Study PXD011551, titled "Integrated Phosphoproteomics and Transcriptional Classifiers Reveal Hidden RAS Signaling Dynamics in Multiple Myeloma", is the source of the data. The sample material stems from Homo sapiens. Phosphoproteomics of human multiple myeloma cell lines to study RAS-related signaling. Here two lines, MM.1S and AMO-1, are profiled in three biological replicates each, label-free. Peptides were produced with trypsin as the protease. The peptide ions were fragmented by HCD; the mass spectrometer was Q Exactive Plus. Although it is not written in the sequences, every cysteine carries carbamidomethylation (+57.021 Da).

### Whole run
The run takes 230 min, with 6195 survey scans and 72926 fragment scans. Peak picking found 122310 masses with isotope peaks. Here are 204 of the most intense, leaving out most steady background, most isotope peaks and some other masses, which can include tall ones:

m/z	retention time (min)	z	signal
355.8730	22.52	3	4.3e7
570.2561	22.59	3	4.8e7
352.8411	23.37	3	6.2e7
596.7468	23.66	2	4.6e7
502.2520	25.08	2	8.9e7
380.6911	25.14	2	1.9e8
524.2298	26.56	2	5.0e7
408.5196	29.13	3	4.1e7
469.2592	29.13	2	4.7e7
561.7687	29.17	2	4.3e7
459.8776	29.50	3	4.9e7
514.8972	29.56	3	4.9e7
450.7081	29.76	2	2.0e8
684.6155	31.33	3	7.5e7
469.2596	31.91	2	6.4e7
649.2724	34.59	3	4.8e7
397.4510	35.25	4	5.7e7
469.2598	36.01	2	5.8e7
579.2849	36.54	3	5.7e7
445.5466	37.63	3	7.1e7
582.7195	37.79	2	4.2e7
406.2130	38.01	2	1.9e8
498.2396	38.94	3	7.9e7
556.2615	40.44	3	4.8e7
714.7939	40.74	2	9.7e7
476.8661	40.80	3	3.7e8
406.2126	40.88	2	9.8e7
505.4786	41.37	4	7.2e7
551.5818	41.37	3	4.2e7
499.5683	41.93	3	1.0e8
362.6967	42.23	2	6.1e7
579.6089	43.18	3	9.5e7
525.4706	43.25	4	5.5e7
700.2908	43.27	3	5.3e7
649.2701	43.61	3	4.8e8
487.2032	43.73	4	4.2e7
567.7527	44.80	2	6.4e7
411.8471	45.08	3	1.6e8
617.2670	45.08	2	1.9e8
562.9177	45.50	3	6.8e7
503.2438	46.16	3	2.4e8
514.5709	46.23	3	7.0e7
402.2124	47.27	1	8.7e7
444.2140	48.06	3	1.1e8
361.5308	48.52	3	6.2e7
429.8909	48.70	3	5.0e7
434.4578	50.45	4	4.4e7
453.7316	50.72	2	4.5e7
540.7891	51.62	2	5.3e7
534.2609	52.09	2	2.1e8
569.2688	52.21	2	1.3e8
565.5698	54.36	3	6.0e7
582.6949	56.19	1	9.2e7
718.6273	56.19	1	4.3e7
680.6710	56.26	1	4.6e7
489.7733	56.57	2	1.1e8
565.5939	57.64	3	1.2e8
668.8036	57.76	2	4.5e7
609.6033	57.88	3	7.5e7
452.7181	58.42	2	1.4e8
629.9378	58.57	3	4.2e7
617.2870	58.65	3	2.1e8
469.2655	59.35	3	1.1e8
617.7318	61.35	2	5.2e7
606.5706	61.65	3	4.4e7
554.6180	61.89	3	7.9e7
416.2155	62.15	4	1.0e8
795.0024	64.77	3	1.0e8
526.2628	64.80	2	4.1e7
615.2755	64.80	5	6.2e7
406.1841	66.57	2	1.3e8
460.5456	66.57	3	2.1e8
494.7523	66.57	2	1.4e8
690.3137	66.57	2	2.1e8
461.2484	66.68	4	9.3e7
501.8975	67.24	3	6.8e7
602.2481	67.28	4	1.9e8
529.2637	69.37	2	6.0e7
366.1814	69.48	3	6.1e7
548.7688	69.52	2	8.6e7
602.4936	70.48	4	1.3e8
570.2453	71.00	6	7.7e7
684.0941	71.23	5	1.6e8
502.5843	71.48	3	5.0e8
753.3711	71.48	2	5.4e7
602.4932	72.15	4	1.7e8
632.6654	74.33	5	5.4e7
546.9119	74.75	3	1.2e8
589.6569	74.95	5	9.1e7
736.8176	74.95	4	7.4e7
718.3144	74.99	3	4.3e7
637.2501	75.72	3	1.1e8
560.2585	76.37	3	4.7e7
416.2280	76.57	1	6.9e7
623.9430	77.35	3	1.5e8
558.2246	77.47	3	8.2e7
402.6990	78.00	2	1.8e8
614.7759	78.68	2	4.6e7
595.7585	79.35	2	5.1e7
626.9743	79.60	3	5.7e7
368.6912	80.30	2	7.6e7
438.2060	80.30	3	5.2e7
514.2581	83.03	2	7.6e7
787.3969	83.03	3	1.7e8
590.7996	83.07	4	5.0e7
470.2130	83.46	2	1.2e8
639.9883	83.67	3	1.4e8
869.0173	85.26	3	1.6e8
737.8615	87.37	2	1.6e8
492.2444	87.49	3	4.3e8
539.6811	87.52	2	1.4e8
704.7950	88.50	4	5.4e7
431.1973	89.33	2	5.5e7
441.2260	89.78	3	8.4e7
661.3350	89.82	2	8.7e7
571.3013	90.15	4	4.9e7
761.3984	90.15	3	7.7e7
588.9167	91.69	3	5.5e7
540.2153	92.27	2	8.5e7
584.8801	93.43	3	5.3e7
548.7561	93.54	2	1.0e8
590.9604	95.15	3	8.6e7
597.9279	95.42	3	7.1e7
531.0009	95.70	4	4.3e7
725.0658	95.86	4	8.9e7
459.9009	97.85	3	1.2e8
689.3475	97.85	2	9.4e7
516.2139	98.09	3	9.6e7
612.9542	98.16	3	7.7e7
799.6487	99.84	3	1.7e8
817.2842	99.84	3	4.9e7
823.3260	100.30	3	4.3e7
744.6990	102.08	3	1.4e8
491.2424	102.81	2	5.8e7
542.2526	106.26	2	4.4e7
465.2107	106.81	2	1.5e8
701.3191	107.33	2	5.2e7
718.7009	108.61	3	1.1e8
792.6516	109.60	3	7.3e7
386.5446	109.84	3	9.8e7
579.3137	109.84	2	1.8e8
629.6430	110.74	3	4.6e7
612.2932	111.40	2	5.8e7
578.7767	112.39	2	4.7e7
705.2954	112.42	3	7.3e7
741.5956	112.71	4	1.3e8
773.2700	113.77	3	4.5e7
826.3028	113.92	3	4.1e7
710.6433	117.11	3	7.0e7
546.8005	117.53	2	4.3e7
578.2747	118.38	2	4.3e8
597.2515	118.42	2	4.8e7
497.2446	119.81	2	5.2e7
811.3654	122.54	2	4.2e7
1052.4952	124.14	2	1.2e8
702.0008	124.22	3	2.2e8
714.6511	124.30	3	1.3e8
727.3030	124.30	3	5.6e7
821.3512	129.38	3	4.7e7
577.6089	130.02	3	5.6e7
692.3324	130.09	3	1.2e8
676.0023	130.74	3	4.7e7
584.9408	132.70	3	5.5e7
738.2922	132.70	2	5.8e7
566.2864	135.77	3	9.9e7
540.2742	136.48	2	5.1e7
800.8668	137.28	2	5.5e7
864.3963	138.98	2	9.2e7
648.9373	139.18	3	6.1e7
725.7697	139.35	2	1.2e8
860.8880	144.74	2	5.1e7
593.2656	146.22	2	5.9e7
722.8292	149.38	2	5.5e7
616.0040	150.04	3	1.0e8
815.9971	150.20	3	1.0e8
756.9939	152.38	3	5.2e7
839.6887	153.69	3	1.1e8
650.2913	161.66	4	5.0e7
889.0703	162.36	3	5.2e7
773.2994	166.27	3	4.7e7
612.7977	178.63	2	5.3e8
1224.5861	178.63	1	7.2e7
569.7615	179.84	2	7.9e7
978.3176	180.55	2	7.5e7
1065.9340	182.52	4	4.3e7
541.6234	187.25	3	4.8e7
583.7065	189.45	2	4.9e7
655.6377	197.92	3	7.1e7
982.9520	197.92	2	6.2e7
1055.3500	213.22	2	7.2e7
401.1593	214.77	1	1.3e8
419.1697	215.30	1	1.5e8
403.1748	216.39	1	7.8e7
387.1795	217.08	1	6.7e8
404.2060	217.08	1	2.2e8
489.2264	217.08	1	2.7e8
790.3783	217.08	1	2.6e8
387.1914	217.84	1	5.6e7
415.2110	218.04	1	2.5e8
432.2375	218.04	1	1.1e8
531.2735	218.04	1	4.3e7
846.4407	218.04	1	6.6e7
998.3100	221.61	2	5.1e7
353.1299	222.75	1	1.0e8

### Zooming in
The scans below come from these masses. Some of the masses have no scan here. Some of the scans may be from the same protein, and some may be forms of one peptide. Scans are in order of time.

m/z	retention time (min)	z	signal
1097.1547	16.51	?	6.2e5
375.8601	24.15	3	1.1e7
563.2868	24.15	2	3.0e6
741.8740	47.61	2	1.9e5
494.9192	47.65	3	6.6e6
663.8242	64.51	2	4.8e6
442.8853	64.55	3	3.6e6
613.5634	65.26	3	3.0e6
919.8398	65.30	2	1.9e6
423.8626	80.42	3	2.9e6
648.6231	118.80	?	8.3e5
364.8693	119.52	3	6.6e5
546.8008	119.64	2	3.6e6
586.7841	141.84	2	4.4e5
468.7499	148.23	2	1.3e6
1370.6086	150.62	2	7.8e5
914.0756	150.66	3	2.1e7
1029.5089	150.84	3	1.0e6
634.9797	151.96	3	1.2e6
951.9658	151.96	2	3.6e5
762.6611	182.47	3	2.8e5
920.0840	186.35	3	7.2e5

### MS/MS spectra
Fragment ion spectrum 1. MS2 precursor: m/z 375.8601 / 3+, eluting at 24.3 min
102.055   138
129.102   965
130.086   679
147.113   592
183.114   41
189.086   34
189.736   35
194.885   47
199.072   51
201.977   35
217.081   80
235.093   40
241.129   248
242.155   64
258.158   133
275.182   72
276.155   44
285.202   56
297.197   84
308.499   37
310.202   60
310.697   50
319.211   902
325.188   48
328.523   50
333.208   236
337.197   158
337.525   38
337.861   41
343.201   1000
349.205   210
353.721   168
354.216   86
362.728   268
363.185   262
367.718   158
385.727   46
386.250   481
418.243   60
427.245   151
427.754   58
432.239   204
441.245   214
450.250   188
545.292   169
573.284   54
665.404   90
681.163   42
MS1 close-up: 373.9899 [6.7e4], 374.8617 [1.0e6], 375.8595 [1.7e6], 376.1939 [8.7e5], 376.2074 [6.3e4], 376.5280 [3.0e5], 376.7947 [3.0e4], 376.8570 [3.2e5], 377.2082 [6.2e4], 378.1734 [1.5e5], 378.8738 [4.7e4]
Proposed sequence: TRKPS[Phospho]LSEK (98%)
Annotation:
102.055	imm E
129.102	y1-H2O+
130.086	y1-NH3+
147.113	y1+
189.086	internal SE-CO
199.072	internal SE-H2O
217.081	internal SE
241.129	b2-NH3+
242.155	b4++
258.158	b2+
276.155	y2+
285.202	internal RK
333.208	b6-H3PO4++
343.201	precursor-H3PO4+++
363.185	y3+
385.727	y7-H3PO4++
386.250	b3+
441.245	b8-H3PO4++
545.292	y5-H3PO4+
665.404	b6-H3PO4+

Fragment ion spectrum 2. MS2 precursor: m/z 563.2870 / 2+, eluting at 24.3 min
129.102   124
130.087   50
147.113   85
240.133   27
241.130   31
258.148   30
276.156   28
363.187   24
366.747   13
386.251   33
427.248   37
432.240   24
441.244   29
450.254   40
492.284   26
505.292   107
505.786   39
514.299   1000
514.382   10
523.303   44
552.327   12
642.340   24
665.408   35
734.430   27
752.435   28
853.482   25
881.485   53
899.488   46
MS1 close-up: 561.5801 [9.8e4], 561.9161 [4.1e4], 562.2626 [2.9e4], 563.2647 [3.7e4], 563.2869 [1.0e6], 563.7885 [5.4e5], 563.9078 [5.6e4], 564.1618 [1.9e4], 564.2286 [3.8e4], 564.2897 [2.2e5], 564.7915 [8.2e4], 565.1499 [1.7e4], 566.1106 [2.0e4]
Same neutral mass as scan 1, in a different charge state and at about the same time. Recurring here: that scan's b3+, y1+, y2+ and y3+.
Proposed sequence: TRKPS[Phospho]LSEK (98%)
Annotation:
129.102	y1-H2O+
130.087	y1-NH3+
147.113	y1+
241.130	b2-NH3+
258.148	y2-H2O+
276.156	y2+
363.187	y3+
386.251	b3+
441.244	b8-H3PO4++
514.299	precursor-H3PO4++
552.327	b5-H3PO4+
642.340	y6-H3PO4+
665.408	b6-H3PO4+
752.435	b7-H3PO4+
881.485	b8-H3PO4+

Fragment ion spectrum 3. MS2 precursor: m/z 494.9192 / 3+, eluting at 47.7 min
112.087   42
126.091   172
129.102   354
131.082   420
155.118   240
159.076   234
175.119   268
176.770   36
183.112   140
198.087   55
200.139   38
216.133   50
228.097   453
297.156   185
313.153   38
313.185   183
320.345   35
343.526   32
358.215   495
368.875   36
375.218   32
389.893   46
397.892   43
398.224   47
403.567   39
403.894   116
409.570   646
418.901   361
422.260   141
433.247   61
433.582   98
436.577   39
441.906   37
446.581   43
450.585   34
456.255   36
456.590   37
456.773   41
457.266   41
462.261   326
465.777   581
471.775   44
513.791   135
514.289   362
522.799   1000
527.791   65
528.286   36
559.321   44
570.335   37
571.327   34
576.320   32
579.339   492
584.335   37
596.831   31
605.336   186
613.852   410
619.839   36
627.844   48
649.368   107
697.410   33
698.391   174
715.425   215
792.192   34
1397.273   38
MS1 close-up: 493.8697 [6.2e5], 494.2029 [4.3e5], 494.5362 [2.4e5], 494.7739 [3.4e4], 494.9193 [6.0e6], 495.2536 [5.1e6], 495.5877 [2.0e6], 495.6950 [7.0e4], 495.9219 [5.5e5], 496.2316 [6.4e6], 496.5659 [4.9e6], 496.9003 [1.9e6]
Proposed sequence: SAS[Phospho]LNSKPSSLRR (99%)
Annotation:
112.087	imm R-NH3
131.082	a2+
159.076	b2+
175.119	y1+
216.133	internal SK
228.097	b3-H3PO4+
313.185	internal SKP
358.215	y6++
422.260	y7++
456.773	y8-H2O++
457.266	y8-NH3++
462.261	precursor-H3PO4+++
465.777	y8++
513.791	y9-H2O++
514.289	y9-NH3++
522.799	y9++
570.335	y10-H2O++
579.339	y10++
613.852	y11-H3PO4++
649.368	y12-H3PO4++
697.410	y6-H2O+
698.391	y6-NH3+
715.425	y6+

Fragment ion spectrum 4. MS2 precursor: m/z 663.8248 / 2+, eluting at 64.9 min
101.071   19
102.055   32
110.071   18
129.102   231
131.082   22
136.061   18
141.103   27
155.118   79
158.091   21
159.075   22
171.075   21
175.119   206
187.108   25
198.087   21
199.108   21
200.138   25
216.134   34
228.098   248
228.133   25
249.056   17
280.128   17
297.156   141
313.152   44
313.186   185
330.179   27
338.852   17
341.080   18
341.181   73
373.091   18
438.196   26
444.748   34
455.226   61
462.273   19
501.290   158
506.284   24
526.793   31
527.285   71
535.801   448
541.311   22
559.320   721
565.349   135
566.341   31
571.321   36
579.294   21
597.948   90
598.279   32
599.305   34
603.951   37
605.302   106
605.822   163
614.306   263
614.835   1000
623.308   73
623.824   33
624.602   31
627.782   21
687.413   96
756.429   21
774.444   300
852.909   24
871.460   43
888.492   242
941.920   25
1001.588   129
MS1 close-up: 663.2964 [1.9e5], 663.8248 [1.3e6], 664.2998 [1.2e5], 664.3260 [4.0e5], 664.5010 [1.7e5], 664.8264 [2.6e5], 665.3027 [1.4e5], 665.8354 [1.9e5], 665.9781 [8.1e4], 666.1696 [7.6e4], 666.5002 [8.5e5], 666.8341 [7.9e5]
Relative to scan 3, this peptide measures about 156.10 Da lighter. The peaks in common include scan 3's b2+ and y1+. Moved by the same mass, divided by the ion's charge: that scan's y6+ to 559.320 (y5+ here), y9++ to 444.748 (y8++ here), y10++ to 501.290 (y9++ here).
Proposed sequence: SAS[Phospho]LNSKPSSLR (99%)
Annotation:
131.082	a2+
158.091	y1-NH3+
159.075	b2+
175.119	y1+
200.138	internal LN-CO
216.134	internal SK
228.098	b3-H3PO4+
228.133	internal LN
313.186	internal SKP
330.179	internal NSK
341.181	b4-H3PO4+
444.748	y8++
455.226	b5-H3PO4+
462.273	y4+
501.290	y9++
535.801	y10-H3PO4++
541.311	y5-H2O+
559.320	y5+
571.321	y11-H3PO4++
614.835	precursor-H3PO4++
687.413	y6+
756.429	y7-H2O+
774.444	y7+
871.460	y8-NH3+
888.492	y8+
1001.588	y9+

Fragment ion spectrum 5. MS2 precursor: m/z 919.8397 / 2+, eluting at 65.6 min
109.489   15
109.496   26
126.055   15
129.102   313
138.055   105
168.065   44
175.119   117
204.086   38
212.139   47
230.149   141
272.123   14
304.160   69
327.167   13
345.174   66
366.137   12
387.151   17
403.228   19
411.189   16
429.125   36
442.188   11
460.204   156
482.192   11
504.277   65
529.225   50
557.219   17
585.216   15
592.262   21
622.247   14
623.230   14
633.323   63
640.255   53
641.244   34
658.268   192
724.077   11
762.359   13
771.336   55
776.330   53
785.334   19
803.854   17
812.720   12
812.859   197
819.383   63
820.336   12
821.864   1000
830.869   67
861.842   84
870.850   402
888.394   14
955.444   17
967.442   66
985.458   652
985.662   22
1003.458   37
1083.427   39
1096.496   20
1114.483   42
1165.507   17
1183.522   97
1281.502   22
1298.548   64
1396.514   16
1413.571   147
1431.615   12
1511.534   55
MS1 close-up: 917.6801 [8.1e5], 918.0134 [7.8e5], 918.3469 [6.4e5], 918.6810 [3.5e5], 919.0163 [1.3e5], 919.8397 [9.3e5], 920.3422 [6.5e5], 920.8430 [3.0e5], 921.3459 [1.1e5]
Proposed sequence: TKDDS[Phospho]EPS[Phospho]GEETVER (99%)
Annotation:
175.119	y1+
212.139	b2-H2O+
230.149	b2+
304.160	y2+
327.167	b3-H2O+
345.174	b3+
403.228	y3+
442.188	b4-H2O+
460.204	b4+
504.277	y4+
529.225	b5-H3PO4+
633.323	y5+
641.244	y11-H3PO4++
658.268	b6-H3PO4+
762.359	y6+
819.383	y7+
820.336	y14-H3PO4++
870.850	precursor-H3PO4++
888.394	y8-H3PO4+
985.458	y9-H3PO4+
1083.427	y9+
1281.502	y11-H3PO4+
1396.514	y12-H3PO4+
1511.534	y13-H3PO4+

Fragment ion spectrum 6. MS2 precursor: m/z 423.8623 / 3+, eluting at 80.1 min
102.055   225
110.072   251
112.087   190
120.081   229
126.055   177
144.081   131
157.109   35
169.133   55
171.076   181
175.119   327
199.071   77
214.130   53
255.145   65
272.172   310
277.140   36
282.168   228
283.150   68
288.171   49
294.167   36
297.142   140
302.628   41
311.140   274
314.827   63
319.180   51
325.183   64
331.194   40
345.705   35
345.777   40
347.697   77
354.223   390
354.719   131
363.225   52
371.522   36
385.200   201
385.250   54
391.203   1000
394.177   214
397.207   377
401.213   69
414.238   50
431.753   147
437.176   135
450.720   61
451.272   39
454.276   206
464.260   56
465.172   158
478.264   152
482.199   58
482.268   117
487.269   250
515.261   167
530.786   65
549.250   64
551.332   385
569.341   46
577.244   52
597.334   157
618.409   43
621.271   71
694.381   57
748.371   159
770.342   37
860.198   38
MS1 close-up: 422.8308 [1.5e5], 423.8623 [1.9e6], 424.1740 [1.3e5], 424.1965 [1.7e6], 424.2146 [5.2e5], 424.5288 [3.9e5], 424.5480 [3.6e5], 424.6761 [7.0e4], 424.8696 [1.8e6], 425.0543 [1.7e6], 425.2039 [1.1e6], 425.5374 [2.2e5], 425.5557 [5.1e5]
Proposed sequence: [Gln->pyro-Glu]-QSEHRPS[Phospho]LPR (99%)
Annotation:
102.055	imm E
110.072	imm H
112.087	imm R-NH3
157.109	y1-H2O+
171.076	a2+
175.119	y1+
199.071	b2+
255.145	y2-NH3+
272.172	y2+
294.167	internal HR
302.628	b5-NH3++
311.140	b5++
314.827	y7+++
354.223	y6-H3PO4++
385.250	y3+
391.203	precursor-H3PO4+++
394.177	b7-H3PO4++
437.176	a4+
450.720	b8-H3PO4++
454.276	y4-H3PO4+
465.172	b4+
487.269	y8-H3PO4++
530.786	y9-H3PO4++
551.332	y5-H3PO4+
621.271	b5+

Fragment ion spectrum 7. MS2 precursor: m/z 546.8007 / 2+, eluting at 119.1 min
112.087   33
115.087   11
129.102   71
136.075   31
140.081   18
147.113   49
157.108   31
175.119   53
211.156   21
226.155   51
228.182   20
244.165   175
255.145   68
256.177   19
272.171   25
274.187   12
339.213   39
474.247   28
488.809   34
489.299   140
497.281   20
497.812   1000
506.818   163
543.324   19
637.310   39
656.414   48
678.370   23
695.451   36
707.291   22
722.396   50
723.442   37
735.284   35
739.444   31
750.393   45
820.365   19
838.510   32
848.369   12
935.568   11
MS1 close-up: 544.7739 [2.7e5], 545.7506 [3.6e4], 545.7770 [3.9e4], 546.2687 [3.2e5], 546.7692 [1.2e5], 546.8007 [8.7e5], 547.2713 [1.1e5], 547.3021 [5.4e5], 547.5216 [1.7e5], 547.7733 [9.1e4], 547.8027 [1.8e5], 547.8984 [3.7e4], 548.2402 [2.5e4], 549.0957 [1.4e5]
Proposed sequence: RVT[Phospho]IASLPR (99%)
Annotation:
112.087	imm R-NH3
157.108	y1-H2O+
175.119	y1+
228.182	a2+
255.145	y2-NH3+
256.177	b2+
272.171	y2+
339.213	b3-H3PO4+
497.812	precursor-H3PO4++
543.324	y5+
656.414	y6+
723.442	b7-H3PO4+
739.444	y7-H3PO4+
838.510	y8-H3PO4+

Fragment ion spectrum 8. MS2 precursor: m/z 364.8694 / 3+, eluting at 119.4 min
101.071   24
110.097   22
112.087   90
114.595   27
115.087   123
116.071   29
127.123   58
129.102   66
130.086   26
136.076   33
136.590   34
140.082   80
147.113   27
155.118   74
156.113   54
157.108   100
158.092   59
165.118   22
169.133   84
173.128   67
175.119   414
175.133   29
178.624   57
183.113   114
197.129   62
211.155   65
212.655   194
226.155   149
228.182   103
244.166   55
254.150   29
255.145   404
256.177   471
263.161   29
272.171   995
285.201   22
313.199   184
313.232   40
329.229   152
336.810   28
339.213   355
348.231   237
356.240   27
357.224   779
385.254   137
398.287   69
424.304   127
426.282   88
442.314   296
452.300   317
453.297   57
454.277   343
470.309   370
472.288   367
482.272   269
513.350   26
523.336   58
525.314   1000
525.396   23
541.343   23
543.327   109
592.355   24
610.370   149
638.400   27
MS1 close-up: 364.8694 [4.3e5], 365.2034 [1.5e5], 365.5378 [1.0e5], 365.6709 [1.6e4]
Same neutral mass as scan 7, at another charge and at about the same time. A modification may sit on another residue here, which would move the fragments between the two sites. The peaks in common include scan 7's b2+, y1+ and y2+.
Proposed sequence: RVTIAS[Phospho]LPR (99%)
Annotation:
112.087	imm R-NH3
136.590	y2++
157.108	y1-H2O+
158.092	y1-NH3+
175.119	y1+
228.182	a2+
255.145	y2-NH3+
256.177	b2+
263.161	y5-H3PO4++
272.171	y2+
329.229	a3+
339.213	b3-H2O+
357.224	b3+
385.254	y3+
442.314	a4+
452.300	b4-H2O+
454.277	y4-H3PO4+
470.309	b4+
513.350	a5+
523.336	b5-H2O+
525.314	y5-H3PO4+
541.343	b5+
610.370	b6-H3PO4+
638.400	y6-H3PO4+

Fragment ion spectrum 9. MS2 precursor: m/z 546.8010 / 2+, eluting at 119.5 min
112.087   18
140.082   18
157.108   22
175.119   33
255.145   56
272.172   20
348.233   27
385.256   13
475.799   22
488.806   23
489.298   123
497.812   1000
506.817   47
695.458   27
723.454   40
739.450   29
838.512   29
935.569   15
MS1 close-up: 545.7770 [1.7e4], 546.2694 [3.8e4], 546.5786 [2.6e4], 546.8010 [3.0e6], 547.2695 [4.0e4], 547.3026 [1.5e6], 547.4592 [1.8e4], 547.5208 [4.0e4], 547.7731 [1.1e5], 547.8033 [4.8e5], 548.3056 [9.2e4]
Same neutral mass as scan 8, at another charge and at about the same time. The peaks in common include scan 8's y1+, y2+ and y3+.
Proposed sequence: RVTIAS[Phospho]LPR (65%); RVT[Phospho]IASLPR (30%)
Annotation for the leading candidate:
112.087	imm R-NH3
157.108	y1-H2O+
175.119	y1+
255.145	y2-NH3+
272.172	y2+
385.256	y3+
497.812	precursor-H3PO4++
723.454	b7-H3PO4+
739.450	y7-H3PO4+
838.512	y8-H3PO4+

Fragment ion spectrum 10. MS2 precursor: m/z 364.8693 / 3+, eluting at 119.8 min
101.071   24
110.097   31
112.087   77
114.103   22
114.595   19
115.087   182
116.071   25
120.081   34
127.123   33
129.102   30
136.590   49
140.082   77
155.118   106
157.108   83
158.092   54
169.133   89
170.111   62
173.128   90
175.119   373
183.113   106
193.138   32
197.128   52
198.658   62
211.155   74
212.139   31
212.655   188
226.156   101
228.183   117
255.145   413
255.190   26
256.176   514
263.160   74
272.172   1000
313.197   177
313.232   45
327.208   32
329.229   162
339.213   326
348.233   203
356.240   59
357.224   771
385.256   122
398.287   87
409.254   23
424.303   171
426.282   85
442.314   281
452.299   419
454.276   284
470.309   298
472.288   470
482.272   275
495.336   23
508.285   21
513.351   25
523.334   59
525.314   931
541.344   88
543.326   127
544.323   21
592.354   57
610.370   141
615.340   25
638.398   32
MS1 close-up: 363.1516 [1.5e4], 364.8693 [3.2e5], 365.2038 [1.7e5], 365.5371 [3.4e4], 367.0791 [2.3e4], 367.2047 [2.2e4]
Same precursor as scan 8 and at about the same time. Shared peaks include scan 8's b2+, b3+, b4+, b5+, y1+, y2+, y2++ and y3+.
Proposed sequence: RVTIAS[Phospho]LPR (95%)
Annotation:
112.087	imm R-NH3
120.081	b2-NH3++
136.590	y2++
157.108	y1-H2O+
158.092	y1-NH3+
170.111	b3-H2O++
175.119	y1+
228.183	a2+
255.145	y2-NH3+
256.176	b2+
263.160	y5-H3PO4++
272.172	y2+
329.229	a3+
339.213	b3-H2O+
357.224	b3+
385.256	y3+
442.314	a4+
452.299	b4-H2O+
454.276	y4-H3PO4+
470.309	b4+
513.351	a5+
523.334	b5-H2O+
525.314	y5-H3PO4+
541.344	b5+
610.370	b6-H3PO4+
638.398	y6-H3PO4+

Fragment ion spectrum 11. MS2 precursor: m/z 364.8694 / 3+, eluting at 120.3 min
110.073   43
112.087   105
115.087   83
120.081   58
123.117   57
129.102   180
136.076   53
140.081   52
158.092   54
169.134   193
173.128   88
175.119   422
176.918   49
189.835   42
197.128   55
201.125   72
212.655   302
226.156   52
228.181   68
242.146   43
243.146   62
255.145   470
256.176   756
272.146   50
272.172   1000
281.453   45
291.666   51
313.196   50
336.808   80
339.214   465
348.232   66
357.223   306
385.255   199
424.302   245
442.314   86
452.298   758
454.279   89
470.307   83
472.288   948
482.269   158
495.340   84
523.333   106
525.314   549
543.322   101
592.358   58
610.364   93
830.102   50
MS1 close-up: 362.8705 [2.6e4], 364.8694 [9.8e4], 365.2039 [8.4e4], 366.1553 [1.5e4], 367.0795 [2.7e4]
The same precursor as scan 8. A modification may sit on another residue here, which would move the fragments between the two sites. Recurring here: scan 8's b2+, y1+, y2+ and y3+.
Proposed sequence: RVT[Phospho]IASLPR (60%); RVTIAS[Phospho]LPR (35%)
Annotation for the leading candidate:
112.087	imm R-NH3
158.092	y1-NH3+
173.128	internal SL-CO
175.119	y1+
201.125	internal SL
228.181	a2+
255.145	y2-NH3+
256.176	b2+
272.172	y2+
339.214	b3-H3PO4+
385.255	y3+
452.298	b4-H3PO4+
454.279	y4-H2O+
472.288	y4+
523.333	b5-H3PO4+
525.314	y5-H2O+
543.322	y5+
610.364	b6-H3PO4+

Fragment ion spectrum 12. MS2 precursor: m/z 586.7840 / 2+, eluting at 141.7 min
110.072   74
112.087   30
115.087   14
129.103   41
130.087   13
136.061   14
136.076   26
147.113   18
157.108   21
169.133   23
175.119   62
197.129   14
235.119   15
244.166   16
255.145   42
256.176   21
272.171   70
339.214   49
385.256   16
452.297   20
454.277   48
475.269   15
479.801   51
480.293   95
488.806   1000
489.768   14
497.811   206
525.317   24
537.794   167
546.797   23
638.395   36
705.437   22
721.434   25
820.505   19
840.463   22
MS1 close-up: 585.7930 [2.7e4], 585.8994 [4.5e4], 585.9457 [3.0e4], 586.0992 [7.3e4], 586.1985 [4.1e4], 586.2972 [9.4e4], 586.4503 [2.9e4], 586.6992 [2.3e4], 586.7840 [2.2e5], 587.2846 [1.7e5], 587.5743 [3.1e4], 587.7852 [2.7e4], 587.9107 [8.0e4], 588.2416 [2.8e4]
Relative to scan 7, the neutral mass is about 79.97 Da heavier. Recurring here: that scan's b2+, y1+ and y2+.
Proposed sequence: RVT[Phospho]IAS[Phospho]LPR (99%)
Annotation:
112.087	imm R-NH3
157.108	y1-H2O+
175.119	y1+
255.145	y2-NH3+
256.176	b2+
272.171	y2+
339.214	b3-H3PO4+
385.256	y3+
452.297	b4-H3PO4+
454.277	y4-H3PO4+
525.317	y5-H3PO4+
537.794	precursor-H3PO4++
638.395	y6-H3PO4+

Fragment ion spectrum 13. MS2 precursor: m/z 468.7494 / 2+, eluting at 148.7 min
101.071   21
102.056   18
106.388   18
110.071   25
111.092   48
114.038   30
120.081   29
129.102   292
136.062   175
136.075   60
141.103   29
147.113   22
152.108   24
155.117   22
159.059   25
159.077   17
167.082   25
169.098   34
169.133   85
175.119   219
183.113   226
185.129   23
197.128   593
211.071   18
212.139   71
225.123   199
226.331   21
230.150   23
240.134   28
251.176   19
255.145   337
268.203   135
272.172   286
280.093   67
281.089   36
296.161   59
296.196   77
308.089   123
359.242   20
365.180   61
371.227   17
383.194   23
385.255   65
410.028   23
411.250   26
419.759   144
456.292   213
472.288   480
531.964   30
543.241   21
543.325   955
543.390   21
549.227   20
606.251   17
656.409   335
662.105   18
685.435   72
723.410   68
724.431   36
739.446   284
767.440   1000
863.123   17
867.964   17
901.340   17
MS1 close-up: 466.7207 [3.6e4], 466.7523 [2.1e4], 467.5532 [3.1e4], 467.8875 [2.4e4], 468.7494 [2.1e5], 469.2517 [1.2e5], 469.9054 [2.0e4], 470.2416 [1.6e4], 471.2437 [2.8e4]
Against scan 10, this peptide measures about 156.10 Da lighter. The peaks in common include scan 10's y1+, y2+ and y3+.
Proposed sequence: VT[Phospho]IASLPR (99%)
Annotation:
159.077	internal AS
175.119	y1+
183.113	b2-H3PO4+
185.129	internal IA
255.145	y2-NH3+
272.172	y2+
281.089	b2+
296.196	b3-H3PO4+
385.255	y3+
419.759	precursor-H3PO4++
472.288	y4+
543.325	y5+
656.409	y6+
739.446	y7-H3PO4+

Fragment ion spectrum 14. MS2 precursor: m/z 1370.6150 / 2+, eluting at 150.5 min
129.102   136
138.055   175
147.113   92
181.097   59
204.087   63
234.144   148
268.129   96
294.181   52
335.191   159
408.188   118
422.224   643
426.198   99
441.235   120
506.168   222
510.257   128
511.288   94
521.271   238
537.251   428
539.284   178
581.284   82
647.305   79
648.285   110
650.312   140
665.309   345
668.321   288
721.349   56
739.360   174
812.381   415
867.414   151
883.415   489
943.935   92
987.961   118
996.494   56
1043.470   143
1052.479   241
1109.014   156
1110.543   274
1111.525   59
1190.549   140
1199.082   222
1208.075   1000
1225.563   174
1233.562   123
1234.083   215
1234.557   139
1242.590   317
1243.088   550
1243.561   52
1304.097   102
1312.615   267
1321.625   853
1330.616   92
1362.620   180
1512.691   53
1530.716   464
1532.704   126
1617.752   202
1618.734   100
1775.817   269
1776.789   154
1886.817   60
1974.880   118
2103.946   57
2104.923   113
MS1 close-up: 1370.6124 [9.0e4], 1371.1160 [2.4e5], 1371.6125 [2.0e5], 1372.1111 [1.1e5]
Proposed sequence: SAS[Phospho]PTIEAQGTSPAHDNIAFQDSTSK (95%)
Annotation:
129.102	y1-H2O+
147.113	y1+
234.144	y2+
335.191	y3+
422.224	y4+
426.198	b5-H3PO4+
441.235	internal PTIE
506.168	b5-H2O+
537.251	y5+
539.284	b6-H3PO4+
647.305	y6-H2O+
648.285	y6-NH3+
665.309	y6+
668.321	b7-H3PO4+
739.360	b8-H3PO4+
812.381	y7+
867.414	b9-H3PO4+
883.415	y8+
943.935	y18-NH3++
987.961	y19++
996.494	y9+
1043.470	y20-H2O++
1052.479	y20++
1109.014	y21++
1110.543	y10+
1208.075	y23++
1225.563	y11+
1242.590	y24-H3PO4++
1243.088	y24-H3PO4++ isotope
1321.625	precursor-H3PO4++
1362.620	y12+
1512.691	y14-H2O+
1530.716	y14+
1532.704	b16-H3PO4+
1617.752	y15+
1775.817	y17+
2103.946	y20+

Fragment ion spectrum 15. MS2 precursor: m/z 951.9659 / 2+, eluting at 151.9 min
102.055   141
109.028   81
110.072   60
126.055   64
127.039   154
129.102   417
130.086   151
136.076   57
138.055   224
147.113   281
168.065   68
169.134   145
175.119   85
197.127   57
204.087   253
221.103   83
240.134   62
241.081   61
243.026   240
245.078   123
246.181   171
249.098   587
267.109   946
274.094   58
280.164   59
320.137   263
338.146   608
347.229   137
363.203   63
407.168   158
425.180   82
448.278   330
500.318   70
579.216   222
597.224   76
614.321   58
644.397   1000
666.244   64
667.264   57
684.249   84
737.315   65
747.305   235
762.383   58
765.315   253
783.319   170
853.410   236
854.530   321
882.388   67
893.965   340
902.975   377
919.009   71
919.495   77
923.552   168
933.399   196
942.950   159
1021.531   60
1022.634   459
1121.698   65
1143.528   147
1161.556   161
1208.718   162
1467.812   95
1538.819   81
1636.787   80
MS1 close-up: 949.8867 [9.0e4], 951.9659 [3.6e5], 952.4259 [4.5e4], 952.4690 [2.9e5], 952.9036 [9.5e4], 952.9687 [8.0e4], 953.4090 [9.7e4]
Proposed sequence: EHASGDSVVS[Phospho]PLPVTTVK (99%)
Annotation:
102.055	a1+
110.072	imm H
129.102	y1-H2O+
130.086	y1-NH3+
147.113	y1+
169.134	internal PV-CO
197.127	internal PV
246.181	y2+
249.098	b2-H2O+
267.109	b2+
320.137	b3-H2O+
338.146	b3+
347.229	y3+
407.168	b4-H2O+
425.180	b4+
448.278	y4+
579.216	b6-H2O+
597.224	b6+
644.397	y6+
666.244	b7-H2O+
684.249	b7+
765.315	b8-H2O+
783.319	b8+
854.530	y8+
882.388	b9+
902.975	precursor-H3PO4++
923.552	y9-H3PO4+
942.950	precursor-H2O++
1021.531	y9+
1022.634	y10-H3PO4+
1121.698	y11-H3PO4+
1161.556	b12-H3PO4+
1208.718	y12-H3PO4+
1467.812	y15-H3PO4+
1538.819	y16-H3PO4+

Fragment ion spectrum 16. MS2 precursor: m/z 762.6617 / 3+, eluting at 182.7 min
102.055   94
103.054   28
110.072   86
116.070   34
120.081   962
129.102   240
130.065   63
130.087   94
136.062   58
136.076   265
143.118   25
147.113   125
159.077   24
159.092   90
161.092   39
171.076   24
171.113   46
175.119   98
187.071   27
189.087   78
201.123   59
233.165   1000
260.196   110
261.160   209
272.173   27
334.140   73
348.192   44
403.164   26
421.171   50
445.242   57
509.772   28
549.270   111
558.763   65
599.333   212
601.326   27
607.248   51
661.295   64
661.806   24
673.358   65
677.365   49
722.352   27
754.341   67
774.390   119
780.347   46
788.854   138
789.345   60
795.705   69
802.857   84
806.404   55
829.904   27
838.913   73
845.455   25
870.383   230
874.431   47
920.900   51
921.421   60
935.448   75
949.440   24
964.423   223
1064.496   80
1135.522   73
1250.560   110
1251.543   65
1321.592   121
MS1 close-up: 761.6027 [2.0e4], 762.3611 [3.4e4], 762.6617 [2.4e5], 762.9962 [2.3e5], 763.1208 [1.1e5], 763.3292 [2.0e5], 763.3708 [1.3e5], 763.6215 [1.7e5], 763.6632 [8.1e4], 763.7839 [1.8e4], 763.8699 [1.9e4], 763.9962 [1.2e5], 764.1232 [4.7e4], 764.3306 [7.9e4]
Proposed sequence: FISTYS[Phospho]WADAEEEKCELK (98%)
Annotation:
102.055	imm E
120.081	imm F
129.102	y1-H2O+
130.087	y1-NH3+
136.076	imm Y
147.113	y1+
159.077	internal AD-CO
159.092	imm W
161.092	internal ST-CO
171.076	internal ST-H2O
187.071	internal AD
189.087	internal ST
201.123	internal IS
233.165	a2+
260.196	y2+
261.160	b2+
348.192	b3+
403.164	internal CEL
549.270	y4+
661.295	y11++
677.365	y5+
754.341	y12++
788.854	y13-H3PO4++
806.404	y6+
870.383	y14-H3PO4++
920.900	y15-H3PO4++
935.448	y7+
964.423	y16-H3PO4++
1064.496	y8+
1135.522	y9+
1250.560	y10+
1321.592	y11+

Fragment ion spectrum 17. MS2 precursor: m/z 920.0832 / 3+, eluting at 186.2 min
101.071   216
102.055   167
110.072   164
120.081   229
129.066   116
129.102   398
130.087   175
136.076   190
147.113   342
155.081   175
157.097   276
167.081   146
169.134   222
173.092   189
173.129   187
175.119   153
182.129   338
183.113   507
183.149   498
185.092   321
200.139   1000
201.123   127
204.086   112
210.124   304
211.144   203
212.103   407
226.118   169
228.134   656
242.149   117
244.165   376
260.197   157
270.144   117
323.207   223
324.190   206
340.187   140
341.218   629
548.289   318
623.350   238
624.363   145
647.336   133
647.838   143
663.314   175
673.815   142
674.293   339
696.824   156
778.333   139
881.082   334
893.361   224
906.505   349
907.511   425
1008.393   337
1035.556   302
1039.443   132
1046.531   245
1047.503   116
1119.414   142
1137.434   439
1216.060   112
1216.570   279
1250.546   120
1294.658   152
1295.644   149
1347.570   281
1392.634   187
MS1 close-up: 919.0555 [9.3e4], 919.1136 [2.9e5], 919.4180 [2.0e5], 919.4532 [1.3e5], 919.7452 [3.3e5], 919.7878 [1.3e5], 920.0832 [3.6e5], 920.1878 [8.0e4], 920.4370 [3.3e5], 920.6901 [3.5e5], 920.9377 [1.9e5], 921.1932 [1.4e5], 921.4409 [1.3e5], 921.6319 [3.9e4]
Proposed sequence: QVLLQNERS[Phospho]FNPLEDDDDCQIK as its M+2 isotope (90%); QVLLQNERS[Phospho]FN[Deamidated]PLEDDDDCQIK as its M+1 isotope (5%)
Annotation for the leading candidate:
101.071	a1+
102.055	imm E
120.081	imm F
129.102	y1-H2O+
130.087	y1-NH3+
147.113	y1+
183.149	internal PL-CO
200.139	a2+
210.124	b2-H2O+
211.144	internal PL
212.103	internal NP
228.134	b2+
242.149	internal LQ
260.197	y2+
323.207	b3-H2O+
324.190	b3-NH3+
340.187	internal PLE
341.218	b3+
548.289	y4+
663.314	y5+
674.293	y11++
696.824	b11-NH3++
778.333	y6+
893.361	y7+
1008.393	y8+
1119.414	y9-H2O+
1137.434	y9+
1216.060	y20-H3PO4++
1216.570	y20-H3PO4++ isotope
1347.570	y11+
1392.634	b11-NH3+

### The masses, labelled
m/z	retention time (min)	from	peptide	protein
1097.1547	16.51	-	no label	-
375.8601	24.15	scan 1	TRKPS[Phospho]LSEK	IRAG2
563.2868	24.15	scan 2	TRKPS[Phospho]LSEK	IRAG2
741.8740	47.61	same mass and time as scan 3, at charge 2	SAS[Phospho]LNSKPSSLRR	IRAG2
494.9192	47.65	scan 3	SAS[Phospho]LNSKPSSLRR	IRAG2
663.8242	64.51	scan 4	SAS[Phospho]LNSKPSSLR	IRAG2
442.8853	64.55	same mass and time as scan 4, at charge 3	SAS[Phospho]LNSKPSSLR	IRAG2
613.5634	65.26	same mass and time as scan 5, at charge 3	TKDDS[Phospho]EPS[Phospho]GEETVER	IRAG2
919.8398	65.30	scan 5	TKDDS[Phospho]EPS[Phospho]GEETVER	IRAG2
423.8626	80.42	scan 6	[Gln->pyro-Glu]-QSEHRPS[Phospho]LPR	IRAG2
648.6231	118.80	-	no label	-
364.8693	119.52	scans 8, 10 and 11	RVTIAS[Phospho]LPR	IRAG2
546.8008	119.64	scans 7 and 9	RVT[Phospho]IASLPR	IRAG2
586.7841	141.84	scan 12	RVT[Phospho]IAS[Phospho]LPR	IRAG2
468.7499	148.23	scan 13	VT[Phospho]IASLPR	IRAG2
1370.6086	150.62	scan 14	SAS[Phospho]PTIEAQGTSPAHDNIAFQDSTSK	IRAG2
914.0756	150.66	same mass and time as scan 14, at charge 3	SAS[Phospho]PTIEAQGTSPAHDNIAFQDSTSK	IRAG2
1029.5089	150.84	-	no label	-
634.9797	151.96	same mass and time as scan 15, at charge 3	EHASGDSVVS[Phospho]PLPVTTVK	IRAG2
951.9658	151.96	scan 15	EHASGDSVVS[Phospho]PLPVTTVK	IRAG2
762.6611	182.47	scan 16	FISTYS[Phospho]WADAEEEKCELK	IRAG2
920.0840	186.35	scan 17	QVLLQNERS[Phospho]FNPLEDDDDCQIK as its M+2 isotope	IRAG2

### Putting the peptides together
- Scans 1, 2, 3, 4, 5, 6, 7, 8, 9, 10, 11, 12, 13, 14, 15, 16 and 17: 11 peptides of Inositol 1,4,5-triphosphate receptor associated 2 (IRAG2, Q12912). These scans cover residues 129-154, 176-193, 337-358, 361-381 and 412-463 of its 555 residues.